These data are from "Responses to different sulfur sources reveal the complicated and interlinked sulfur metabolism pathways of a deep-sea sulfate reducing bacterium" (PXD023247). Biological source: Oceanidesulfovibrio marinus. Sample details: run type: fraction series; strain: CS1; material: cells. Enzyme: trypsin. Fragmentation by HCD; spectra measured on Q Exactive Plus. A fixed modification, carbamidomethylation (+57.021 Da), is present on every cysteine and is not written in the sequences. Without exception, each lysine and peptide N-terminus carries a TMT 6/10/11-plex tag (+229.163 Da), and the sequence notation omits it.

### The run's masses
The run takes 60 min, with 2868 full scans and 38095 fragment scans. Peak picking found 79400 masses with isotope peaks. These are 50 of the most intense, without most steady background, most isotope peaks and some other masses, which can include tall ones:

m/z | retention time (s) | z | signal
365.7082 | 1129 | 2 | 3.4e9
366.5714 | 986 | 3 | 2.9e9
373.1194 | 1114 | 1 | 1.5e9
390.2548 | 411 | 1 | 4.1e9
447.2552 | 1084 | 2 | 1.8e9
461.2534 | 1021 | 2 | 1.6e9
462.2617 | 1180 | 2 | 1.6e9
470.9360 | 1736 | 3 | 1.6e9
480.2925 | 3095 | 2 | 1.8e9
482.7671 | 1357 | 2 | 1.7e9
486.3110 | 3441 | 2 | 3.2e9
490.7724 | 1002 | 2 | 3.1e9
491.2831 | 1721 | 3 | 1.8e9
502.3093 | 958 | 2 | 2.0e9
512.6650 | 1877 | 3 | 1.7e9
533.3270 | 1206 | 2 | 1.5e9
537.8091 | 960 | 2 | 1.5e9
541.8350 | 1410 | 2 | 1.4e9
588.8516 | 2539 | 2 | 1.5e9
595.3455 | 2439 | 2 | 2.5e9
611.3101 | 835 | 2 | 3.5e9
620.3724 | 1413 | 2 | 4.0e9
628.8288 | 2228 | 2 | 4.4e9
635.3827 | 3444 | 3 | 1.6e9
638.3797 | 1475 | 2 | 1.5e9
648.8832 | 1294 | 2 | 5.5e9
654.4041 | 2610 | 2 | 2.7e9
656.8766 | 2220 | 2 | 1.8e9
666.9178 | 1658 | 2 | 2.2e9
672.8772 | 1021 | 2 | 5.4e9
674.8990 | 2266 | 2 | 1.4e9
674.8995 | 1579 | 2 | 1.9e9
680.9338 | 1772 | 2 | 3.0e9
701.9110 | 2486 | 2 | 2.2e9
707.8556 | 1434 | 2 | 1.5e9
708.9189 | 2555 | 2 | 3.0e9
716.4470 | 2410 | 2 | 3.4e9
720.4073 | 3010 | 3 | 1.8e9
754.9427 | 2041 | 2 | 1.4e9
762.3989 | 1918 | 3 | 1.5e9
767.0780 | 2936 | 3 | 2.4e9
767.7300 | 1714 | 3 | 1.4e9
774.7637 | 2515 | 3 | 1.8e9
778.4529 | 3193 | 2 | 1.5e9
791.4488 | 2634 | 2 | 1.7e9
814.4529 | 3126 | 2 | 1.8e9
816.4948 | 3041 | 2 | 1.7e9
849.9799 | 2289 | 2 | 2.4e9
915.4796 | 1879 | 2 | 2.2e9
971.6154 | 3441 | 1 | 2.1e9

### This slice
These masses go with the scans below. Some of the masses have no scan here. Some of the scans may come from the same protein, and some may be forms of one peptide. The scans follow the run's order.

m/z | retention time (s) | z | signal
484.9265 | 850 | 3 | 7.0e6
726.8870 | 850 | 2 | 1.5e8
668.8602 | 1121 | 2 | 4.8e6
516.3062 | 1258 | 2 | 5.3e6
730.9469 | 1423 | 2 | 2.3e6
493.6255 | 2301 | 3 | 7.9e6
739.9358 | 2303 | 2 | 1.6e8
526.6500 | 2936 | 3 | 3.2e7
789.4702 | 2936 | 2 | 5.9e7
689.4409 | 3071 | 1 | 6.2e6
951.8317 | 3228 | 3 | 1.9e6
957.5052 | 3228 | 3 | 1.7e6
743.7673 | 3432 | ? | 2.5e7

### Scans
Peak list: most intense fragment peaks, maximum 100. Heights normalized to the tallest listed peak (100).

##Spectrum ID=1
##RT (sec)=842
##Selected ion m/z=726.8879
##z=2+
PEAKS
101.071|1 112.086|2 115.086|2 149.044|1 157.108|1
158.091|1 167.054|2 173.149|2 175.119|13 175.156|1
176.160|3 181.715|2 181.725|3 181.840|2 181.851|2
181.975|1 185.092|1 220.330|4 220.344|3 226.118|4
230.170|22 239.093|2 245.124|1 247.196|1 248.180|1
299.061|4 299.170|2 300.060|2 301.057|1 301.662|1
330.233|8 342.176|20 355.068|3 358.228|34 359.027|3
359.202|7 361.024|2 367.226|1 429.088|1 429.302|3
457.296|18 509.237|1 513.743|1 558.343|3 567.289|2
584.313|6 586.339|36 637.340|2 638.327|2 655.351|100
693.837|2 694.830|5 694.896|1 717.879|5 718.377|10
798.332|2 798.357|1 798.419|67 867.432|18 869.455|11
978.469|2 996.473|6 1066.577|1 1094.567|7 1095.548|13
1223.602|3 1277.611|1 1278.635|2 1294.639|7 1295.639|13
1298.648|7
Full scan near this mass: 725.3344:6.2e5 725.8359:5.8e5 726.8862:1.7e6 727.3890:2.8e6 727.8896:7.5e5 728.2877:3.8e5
Top hit: QVEPDAPQPSR (very high, 99%)
Source protein: Dienelactone hydrolase domain-containing protein (E8L03_17895, A0ABX6NKX3)
Ions assigned:
m/z 655.35: y6
m/z 798.42: b5
m/z 586.34: b3
m/z 358.23: b1
m/z 230.17: tag ion
m/z 342.18: y3-NH3
m/z 867.43: y8
m/z 457.30: b2
m/z 175.12: y1
m/z 1095.55: y10
m/z 869.46: b6
m/z 718.38: precursor-NH3^2
m/z 330.23: a1
m/z 359.20: y3
m/z 1094.57: b8
m/z 584.31: y5
m/z 996.47: y9
m/z 717.88: precursor-H2O^2
m/z 226.12: internal PQ
m/z 558.34: a3
m/z 429.30: a2
m/z 638.33: y6-NH3
m/z 112.09: immonium R-NH3
m/z 637.34: y6-H2O
m/z 567.29: y5-NH3
m/z 978.47: y9-H2O
m/z 158.09: y1-NH3
m/z 245.12: y2-NH3
m/z 1066.58: a8
m/z 101.07: immonium Q
m/z 185.09: internal PS
m/z 157.11: y1-H2O
m/z 509.24: internal PDAPQ

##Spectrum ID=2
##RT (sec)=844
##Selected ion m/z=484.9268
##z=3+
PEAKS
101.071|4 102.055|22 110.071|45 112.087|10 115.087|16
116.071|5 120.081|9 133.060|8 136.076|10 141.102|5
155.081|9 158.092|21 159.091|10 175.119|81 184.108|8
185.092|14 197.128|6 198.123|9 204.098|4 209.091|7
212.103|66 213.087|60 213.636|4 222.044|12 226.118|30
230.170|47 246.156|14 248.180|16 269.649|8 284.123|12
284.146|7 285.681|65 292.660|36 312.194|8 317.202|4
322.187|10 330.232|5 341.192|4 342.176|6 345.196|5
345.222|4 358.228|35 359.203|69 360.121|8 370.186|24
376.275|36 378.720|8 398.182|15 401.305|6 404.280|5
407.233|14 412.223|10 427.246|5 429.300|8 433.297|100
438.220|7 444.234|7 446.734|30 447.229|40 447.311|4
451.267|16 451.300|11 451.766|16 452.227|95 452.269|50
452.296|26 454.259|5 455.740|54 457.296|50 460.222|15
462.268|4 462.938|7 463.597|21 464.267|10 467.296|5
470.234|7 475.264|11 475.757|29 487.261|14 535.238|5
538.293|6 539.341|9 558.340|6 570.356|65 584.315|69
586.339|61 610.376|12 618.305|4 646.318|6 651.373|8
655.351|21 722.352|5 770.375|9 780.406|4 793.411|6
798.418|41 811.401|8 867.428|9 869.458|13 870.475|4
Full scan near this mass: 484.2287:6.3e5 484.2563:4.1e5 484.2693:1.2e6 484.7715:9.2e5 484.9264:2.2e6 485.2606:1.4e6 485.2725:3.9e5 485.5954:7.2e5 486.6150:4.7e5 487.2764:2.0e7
Same neutral mass as scan 1, in a different charge state and at about the same time. The peaks in common include that scan's b3, b5, b6, y1, y3, y5, y6 and y8.
Top hit: QVEPDAPQPSR (very high, 99%)
Source protein: Dienelactone hydrolase domain-containing protein (E8L03_17895, A0ABX6NKX3)
Ions assigned:
m/z 175.12: y1
m/z 584.32: y5
m/z 359.20: y3
m/z 586.34: b3
m/z 457.30: b2
m/z 230.17: tag ion
m/z 798.42: b5
m/z 292.66: y5^2
m/z 358.23: b1
m/z 102.06: immonium E
m/z 158.09: y1-NH3
m/z 655.35: y6
m/z 487.26: y4
m/z 869.46: b6
m/z 284.12: internal PDA
m/z 112.09: immonium R-NH3
m/z 770.38: y7
m/z 867.43: y8
m/z 429.30: a2
m/z 284.15: y5-NH3^2
m/z 470.23: y4-NH3
m/z 342.18: y3-NH3
m/z 558.34: a3
m/z 330.23: a1
m/z 101.07: immonium Q
m/z 780.41: b5-H2O
m/z 341.19: y3-H2O

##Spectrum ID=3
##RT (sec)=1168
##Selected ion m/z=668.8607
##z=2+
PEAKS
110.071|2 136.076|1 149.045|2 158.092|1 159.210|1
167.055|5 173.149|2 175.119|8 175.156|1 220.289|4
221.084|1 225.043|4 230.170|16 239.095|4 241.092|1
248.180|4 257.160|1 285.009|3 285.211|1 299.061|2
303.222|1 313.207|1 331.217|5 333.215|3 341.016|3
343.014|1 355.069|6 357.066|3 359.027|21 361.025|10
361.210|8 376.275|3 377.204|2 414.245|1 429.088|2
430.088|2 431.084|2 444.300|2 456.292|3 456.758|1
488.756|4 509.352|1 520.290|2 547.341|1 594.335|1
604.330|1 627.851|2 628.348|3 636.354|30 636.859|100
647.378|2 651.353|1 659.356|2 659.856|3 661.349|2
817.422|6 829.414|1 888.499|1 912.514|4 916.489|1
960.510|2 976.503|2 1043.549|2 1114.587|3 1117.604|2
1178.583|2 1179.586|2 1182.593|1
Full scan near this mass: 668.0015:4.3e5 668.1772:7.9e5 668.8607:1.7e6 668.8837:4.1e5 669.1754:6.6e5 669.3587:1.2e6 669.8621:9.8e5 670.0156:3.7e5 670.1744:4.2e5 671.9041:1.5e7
Top hit: TLSGGGDVM[Oxidation]VR (high, 90%)
Source protein: AsmA domain-containing protein (DQK91_00745, A0A6P1ZL13)
Ions assigned:
m/z 636.86: precursor-CH4SO^2
m/z 230.17: tag ion
m/z 175.12: y1
m/z 817.42: b7
m/z 331.22: b1
m/z 456.29: y4-CH4SO
m/z 659.86: precursor-H2O^2
m/z 520.29: y4
m/z 444.30: b2
m/z 916.49: b8
m/z 158.09: y1-NH3
m/z 888.50: a8
m/z 303.22: a1
m/z 257.16: y2-NH3
m/z 829.41: y9-CH4SO

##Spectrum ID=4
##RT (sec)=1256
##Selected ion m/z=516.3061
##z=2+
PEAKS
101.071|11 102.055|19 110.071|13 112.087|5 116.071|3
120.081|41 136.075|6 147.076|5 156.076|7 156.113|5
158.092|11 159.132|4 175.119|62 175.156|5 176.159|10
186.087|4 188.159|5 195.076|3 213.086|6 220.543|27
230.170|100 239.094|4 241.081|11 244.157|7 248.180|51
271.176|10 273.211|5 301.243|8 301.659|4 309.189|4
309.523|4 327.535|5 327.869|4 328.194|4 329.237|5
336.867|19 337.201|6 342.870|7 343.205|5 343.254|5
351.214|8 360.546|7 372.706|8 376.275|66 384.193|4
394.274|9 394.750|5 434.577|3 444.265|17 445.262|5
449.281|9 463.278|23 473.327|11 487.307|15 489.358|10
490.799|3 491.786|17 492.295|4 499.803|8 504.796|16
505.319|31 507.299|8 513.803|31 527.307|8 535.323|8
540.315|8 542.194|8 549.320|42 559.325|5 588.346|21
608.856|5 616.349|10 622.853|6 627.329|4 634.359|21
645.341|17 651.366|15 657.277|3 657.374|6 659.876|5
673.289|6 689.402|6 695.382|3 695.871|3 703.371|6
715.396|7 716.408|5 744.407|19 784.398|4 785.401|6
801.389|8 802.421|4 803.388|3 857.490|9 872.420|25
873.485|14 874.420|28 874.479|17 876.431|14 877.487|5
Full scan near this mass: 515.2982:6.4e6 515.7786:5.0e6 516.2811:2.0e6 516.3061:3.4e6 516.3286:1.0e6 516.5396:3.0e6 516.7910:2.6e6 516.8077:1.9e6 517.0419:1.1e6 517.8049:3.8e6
Top hit: VDNSVLR (high, 95%)
Source protein: Dienelactone hydrolase domain-containing protein (E8L03_17895, A0ABX6NKX3)
Ions assigned:
m/z 230.17: tag ion
m/z 175.12: y1
m/z 588.35: y5
m/z 744.41: b5
m/z 444.27: b2
m/z 645.34: b4
m/z 158.09: y1-NH3
m/z 271.18: y2-NH3
m/z 857.49: b6
m/z 301.24: a1
m/z 507.30: precursor-H2O^2
m/z 703.37: y6
m/z 716.41: a5
m/z 329.24: b1
m/z 112.09: immonium R-NH3
m/z 627.33: b4-H2O

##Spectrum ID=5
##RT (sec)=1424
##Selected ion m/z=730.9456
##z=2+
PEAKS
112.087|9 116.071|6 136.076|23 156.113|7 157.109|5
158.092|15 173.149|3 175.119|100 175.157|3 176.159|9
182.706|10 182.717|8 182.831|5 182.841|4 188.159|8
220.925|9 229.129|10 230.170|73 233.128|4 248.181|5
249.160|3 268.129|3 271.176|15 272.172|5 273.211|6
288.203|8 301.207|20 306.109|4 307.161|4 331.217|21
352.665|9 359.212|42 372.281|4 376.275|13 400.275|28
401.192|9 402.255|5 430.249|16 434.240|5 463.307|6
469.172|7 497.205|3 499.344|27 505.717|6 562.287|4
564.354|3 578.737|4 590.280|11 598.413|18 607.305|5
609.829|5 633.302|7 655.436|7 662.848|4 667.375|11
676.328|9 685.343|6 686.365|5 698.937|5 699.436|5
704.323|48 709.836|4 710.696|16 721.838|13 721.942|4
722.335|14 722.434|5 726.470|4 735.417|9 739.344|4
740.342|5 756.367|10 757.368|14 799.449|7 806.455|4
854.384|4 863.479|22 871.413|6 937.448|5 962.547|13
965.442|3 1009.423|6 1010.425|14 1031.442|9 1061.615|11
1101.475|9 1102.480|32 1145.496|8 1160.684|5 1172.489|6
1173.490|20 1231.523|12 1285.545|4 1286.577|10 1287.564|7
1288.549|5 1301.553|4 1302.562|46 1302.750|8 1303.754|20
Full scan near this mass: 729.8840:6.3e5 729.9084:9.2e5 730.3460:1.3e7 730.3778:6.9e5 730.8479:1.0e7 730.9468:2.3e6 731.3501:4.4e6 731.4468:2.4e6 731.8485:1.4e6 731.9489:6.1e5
Top hit: AVVVGAGNTSK (very high, 99%)
Source protein: Undecaprenyl-phosphate glucose phosphotransferase (E8L03_20205, A0ABX6NKF9)
Ions assigned:
m/z 230.17: tag ion
m/z 359.21: y5-H2O^2
m/z 400.28: b2
m/z 499.34: b3
m/z 863.48: y7
m/z 301.21: b1
m/z 598.41: b4
m/z 376.28: y1
m/z 962.55: y8
m/z 1061.62: y9
m/z 735.42: y5
m/z 655.44: b5
m/z 273.21: a1
m/z 463.31: y2
m/z 1160.68: y10
m/z 722.43: precursor-NH3^2
m/z 806.46: y6
m/z 372.28: a2
m/z 726.47: b6
m/z 721.94: precursor-H2O^2
m/z 564.35: y3

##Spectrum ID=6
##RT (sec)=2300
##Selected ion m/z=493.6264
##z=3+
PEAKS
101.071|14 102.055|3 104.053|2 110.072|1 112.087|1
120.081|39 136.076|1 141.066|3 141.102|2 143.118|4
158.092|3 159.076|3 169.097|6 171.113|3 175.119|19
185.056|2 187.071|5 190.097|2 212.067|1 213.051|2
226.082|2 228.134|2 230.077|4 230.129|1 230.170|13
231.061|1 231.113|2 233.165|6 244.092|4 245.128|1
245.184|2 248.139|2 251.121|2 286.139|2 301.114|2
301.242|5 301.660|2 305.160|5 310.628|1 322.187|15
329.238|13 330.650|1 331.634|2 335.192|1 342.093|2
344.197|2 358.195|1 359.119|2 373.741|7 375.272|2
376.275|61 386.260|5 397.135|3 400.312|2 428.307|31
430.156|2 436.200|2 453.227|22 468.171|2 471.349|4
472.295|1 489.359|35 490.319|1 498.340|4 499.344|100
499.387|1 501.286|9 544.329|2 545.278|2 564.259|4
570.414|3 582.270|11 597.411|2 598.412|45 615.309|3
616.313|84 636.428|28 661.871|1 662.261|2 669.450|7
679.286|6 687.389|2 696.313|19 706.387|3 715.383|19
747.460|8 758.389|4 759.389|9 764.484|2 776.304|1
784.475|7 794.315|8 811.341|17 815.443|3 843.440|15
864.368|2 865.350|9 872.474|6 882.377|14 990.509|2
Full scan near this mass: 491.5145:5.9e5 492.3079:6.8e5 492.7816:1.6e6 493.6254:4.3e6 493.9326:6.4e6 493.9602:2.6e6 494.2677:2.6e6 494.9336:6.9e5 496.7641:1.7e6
Top hit: GVDDVQFIK (very high, 98%)
Source protein: Dienelactone hydrolase domain-containing protein (E8L03_17895, A0ABX6NKX3)
Ions assigned:
m/z 616.31: b4
m/z 376.28: y1
m/z 120.08: immonium F
m/z 489.36: y2
m/z 636.43: y3
m/z 715.38: b5
m/z 843.44: b6
m/z 101.07: immonium Q
m/z 230.17: tag ion
m/z 501.29: b3
m/z 747.46: y4-NH3
m/z 386.26: b2
m/z 471.35: y2-H2O
m/z 815.44: a6
m/z 245.18: y2^2
m/z 764.48: y4
m/z 990.51: b7
m/z 687.39: a5
Another precursor seems to contribute: VVAVADNEMFR, charge 3, m/z 493.93; its peaks: y1 175.12, y2 322.19, b2 428.31, y3 453.23, b3 499.34, y4 582.27, b4 598.41, b5 669.45, y5 696.31, b6 784.48, y6 811.34, y7 882.38

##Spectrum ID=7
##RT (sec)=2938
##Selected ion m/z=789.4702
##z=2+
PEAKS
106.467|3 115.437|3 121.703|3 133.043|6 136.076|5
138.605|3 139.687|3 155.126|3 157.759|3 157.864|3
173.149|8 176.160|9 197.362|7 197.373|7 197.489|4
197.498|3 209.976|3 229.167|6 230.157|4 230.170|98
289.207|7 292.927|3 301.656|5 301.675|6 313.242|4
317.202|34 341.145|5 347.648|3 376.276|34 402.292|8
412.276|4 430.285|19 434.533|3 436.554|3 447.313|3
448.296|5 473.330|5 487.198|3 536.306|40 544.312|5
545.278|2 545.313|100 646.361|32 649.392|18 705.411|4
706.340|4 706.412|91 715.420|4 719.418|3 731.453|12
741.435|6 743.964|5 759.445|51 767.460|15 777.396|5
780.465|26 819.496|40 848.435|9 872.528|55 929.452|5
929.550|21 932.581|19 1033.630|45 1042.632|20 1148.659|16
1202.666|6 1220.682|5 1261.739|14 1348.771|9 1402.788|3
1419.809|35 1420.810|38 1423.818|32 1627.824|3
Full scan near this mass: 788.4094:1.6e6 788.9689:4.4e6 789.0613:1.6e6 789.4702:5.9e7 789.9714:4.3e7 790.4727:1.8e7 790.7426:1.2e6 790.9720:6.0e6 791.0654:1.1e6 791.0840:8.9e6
Top hit: SLDTLIGLCK (very high, 99%)
Source protein: BRCT domain-containing protein (E8L03_08605, A0ABX6NEF4)
Ions assigned:
m/z 545.31: b3
m/z 230.17: tag ion
m/z 706.41: y4
m/z 872.53: b6
m/z 759.45: b5
m/z 1033.63: y7
m/z 536.31: y2
m/z 819.50: y5
m/z 376.28: y1
m/z 317.20: b1
m/z 646.36: b4
m/z 780.47: precursor-H2O^2
m/z 929.55: b7
m/z 1042.63: b8
m/z 430.29: b2
m/z 932.58: y6
m/z 649.39: y3
m/z 1148.66: y8
m/z 1261.74: y9
m/z 731.45: a5
m/z 402.29: a2
m/z 289.21: a1
m/z 741.44: b5-H2O
m/z 1202.67: b9
m/z 133.04: immonium C(cam)
m/z 412.28: b2-H2O

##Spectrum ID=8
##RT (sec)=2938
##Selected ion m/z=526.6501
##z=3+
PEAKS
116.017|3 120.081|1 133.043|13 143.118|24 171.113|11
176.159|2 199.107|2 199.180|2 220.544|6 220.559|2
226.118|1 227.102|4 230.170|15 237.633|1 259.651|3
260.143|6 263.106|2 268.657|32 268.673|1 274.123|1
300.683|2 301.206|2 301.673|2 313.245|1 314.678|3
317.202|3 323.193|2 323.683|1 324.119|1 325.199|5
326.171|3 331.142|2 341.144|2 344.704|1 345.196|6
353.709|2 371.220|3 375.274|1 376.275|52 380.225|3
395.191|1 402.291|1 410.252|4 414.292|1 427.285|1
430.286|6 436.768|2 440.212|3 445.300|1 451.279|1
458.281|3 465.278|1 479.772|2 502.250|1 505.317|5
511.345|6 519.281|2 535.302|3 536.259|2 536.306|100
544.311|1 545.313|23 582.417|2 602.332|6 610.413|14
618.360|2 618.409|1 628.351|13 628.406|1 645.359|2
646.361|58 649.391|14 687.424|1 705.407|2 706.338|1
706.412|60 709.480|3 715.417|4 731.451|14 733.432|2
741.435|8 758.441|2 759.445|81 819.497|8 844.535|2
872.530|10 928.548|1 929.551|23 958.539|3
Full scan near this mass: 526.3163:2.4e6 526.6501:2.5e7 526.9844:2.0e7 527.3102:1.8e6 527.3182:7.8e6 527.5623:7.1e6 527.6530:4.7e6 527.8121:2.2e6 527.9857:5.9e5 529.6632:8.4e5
The same neutral mass as scan 7, in a different charge state and at about the same time. Shared peaks include scan 7's b5, b6, b7, y1, y2, y3, y4 and y5.
Top hit: SLDTLIGLCK (very high, 99%)
Source protein: BRCT domain-containing protein (E8L03_08605, A0ABX6NEF4)
Ions assigned:
m/z 536.31: y2
m/z 759.45: b5
m/z 706.41: y4
m/z 646.36: b4
m/z 376.28: y1
m/z 268.66: y2^2
m/z 143.12: internal IG-CO
m/z 929.55: b7
m/z 545.31: b3
m/z 230.17: tag ion
m/z 731.45: a5
m/z 649.39: y3
m/z 628.35: b4-H2O
m/z 133.04: immonium C(cam)
m/z 171.11: internal IG
m/z 872.53: b6
m/z 741.44: b5-H2O
m/z 819.50: y5
m/z 260.14: y2-NH3^2
m/z 345.20: y4-NH3^2
m/z 430.29: b2
m/z 325.20: y3^2
m/z 410.25: y5^2
m/z 317.20: b1
m/z 458.28: y6-NH3^2
m/z 353.71: y4^2
m/z 519.28: y2-NH3
m/z 331.14: internal GLC
m/z 844.54: a6
m/z 274.12: internal LC
m/z 402.29: a2
Another precursor seems to contribute: APLVVPEVNPQDLEK, charge 4, m/z 527.31; its peaks: y2 505.32, b3 511.35, b4 610.41, b5 709.48, y4 733.43, y6 958.54

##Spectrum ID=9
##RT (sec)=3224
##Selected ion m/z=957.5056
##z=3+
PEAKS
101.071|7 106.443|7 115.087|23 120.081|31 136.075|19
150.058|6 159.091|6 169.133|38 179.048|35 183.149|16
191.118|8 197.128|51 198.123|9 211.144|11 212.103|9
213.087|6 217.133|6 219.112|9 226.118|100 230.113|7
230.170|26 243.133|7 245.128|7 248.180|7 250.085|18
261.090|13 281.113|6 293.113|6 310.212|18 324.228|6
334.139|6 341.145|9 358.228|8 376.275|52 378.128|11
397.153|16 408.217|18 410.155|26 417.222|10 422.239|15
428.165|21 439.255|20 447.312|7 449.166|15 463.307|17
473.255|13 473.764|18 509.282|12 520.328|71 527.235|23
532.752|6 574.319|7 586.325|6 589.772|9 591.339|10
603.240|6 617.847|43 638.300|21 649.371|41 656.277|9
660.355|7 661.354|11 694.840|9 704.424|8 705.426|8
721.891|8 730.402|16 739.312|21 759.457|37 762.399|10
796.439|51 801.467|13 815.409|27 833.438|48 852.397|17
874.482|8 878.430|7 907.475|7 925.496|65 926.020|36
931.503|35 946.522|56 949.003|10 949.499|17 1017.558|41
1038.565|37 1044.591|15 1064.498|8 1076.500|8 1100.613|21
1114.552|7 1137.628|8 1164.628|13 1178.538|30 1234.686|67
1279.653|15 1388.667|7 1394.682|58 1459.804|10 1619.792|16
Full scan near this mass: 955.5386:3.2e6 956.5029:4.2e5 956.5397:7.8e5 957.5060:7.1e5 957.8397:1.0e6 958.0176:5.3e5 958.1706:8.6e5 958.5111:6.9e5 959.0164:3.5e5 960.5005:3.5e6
Top hit: VNMSTAIAFDDP[Oxidation]QPVIEFEGSK isolated at M+1 (high, 90%)
Source protein: BRCT domain-containing protein (E8L03_08605, A0ABX6NEF4)
Ions assigned:
m/z 520.33: y3
m/z 1234.69: y9
m/z 1394.68: b11
m/z 946.52: b7
m/z 376.28: y1
m/z 796.44: y5
m/z 833.44: b6
m/z 617.85: y9^2
m/z 649.37: y4
m/z 1017.56: b8
m/z 1038.57: y7
m/z 120.08: immonium F
m/z 230.17: tag ion
m/z 439.26: internal PVIE
m/z 310.21: internal PVI
m/z 463.31: y2
m/z 449.17: internal AFDD
m/z 1279.65: b10
m/z 1164.63: b9
m/z 661.35: b4
m/z 378.13: internal FDD
m/z 762.40: b5
m/z 1137.63: y8
m/z 574.32: b3
m/z 907.48: y6-H2O
m/z 101.07: immonium Q
m/z 586.33: internal PVIEF
m/z 334.14: internal AFD

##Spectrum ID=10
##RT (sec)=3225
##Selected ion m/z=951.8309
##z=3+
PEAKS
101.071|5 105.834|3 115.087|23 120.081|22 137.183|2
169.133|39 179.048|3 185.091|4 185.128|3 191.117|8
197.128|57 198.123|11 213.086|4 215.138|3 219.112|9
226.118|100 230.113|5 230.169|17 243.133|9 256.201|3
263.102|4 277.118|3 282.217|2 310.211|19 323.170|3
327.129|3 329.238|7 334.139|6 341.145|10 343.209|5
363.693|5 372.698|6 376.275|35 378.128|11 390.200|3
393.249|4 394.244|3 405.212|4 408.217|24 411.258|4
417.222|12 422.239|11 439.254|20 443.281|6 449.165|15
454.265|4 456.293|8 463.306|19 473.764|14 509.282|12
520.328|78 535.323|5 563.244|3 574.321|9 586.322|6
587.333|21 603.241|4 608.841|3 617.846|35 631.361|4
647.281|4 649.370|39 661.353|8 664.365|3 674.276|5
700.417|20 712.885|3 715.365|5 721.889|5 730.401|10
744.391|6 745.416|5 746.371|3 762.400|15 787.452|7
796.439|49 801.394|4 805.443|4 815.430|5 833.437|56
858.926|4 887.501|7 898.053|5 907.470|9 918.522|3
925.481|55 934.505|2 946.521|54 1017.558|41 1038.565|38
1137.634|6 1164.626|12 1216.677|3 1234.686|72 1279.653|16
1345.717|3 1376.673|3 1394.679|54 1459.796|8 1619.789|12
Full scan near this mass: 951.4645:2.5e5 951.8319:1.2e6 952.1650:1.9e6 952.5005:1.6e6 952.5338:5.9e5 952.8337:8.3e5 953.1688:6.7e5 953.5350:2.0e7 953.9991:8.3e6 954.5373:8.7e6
Top hit: VNMSTAIAFDDPQPVIEFEGSK (very high, 99%)
Source protein: BRCT domain-containing protein (E8L03_08605, A0ABX6NEF4)
Ions assigned:
m/z 226.12: internal PQ
m/z 520.33: y3
m/z 1234.69: y9
m/z 197.13: internal PV
m/z 833.44: b6
m/z 925.48: y6
m/z 946.52: b7
m/z 1394.68: b11
m/z 796.44: y5
m/z 1017.56: b8
m/z 169.13: internal PV-CO
m/z 649.37: y4
m/z 1038.57: y7
m/z 376.28: y1
m/z 617.85: y9^2
m/z 120.08: immonium F
m/z 439.25: internal PVIE
m/z 463.31: y2
m/z 310.21: internal PVI
m/z 230.17: tag ion
m/z 1279.65: b10
m/z 762.40: b5
m/z 449.17: internal AFDD
m/z 1619.79: b13
m/z 1164.63: b9
m/z 198.12: internal PQ-CO
m/z 422.24: internal PQPV
m/z 378.13: internal FDD
m/z 341.15: internal DPQ
m/z 730.40: y11^2
m/z 907.47: y6-H2O
m/z 219.11: internal AF
m/z 574.32: b3
m/z 243.13: internal IE
m/z 661.35: b4
m/z 191.12: internal AF-CO
m/z 1459.80: y11
m/z 329.24: b1
m/z 334.14: internal AFD
m/z 586.32: internal PVIEF
m/z 744.39: b5-H2O
m/z 443.28: b2
m/z 1137.63: y8
m/z 101.07: immonium Q
m/z 721.89: y11-NH3^2
m/z 535.32: internal PQPVI
m/z 815.43: b6-H2O
m/z 715.37: internal PVIEFE
m/z 805.44: a6
m/z 631.36: y4-H2O
m/z 263.10: internal FD
m/z 213.09: internal DP
m/z 185.09: internal DP-CO
m/z 608.84: y9-H2O^2
m/z 277.12: internal EF
m/z 664.37: internal PQPVIE
m/z 1216.68: y9-H2O
m/z 215.14: internal IE-CO
m/z 1345.72: y10-NH3
m/z 390.20: internal IEF
m/z 918.52: a7
m/z 1376.67: b11-H2O
m/z 323.17: internal PQP
m/z 185.13: internal AI

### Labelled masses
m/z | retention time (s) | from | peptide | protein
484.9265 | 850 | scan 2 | QVEPDAPQPSR | Dienelactone hydrolase domain-containing protein (A0ABX6NKX3)
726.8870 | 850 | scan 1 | QVEPDAPQPSR | Dienelactone hydrolase domain-containing protein (A0ABX6NKX3)
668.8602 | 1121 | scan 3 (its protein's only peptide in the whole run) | TLSGGGDVM[Oxidation]VR | AsmA domain-containing protein (A0A6P1ZL13) (rests on one peptide)
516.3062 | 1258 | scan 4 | VDNSVLR | Dienelactone hydrolase domain-containing protein (A0ABX6NKX3)
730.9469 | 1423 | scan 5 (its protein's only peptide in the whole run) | AVVVGAGNTSK | Undecaprenyl-phosphate glucose phosphotransferase (A0ABX6NKF9) (rests on one peptide)
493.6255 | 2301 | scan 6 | GVDDVQFIK | Dienelactone hydrolase domain-containing protein (A0ABX6NKX3)
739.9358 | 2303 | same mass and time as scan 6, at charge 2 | GVDDVQFIK | Dienelactone hydrolase domain-containing protein (A0ABX6NKX3)
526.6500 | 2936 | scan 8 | SLDTLIGLCK | BRCT domain-containing protein (A0ABX6NEF4)
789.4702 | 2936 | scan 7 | SLDTLIGLCK | BRCT domain-containing protein (A0ABX6NEF4)
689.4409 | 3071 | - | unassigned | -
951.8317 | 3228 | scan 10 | VNMSTAIAFDDPQPVIEFEGSK | BRCT domain-containing protein (A0ABX6NEF4)
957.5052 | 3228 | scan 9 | VNMSTAIAFDDP[Oxidation]QPVIEFEGSK isolated at M+1 | BRCT domain-containing protein (A0ABX6NEF4)
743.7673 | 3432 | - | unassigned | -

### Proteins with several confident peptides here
- Scans 1, 2, 4 and 6: 3 peptides of Dienelactone hydrolase domain-containing protein (E8L03_17895, A0ABX6NKX3). These scans cover residues 221-229, 320-326 and 380-390 of its 406 residues.
- Scans 7, 8, 9 and 10: 2 peptides of BRCT domain-containing protein (E8L03_08605, A0ABX6NEF4). These scans cover residues 18-27 and 100-121 of its 233 residues.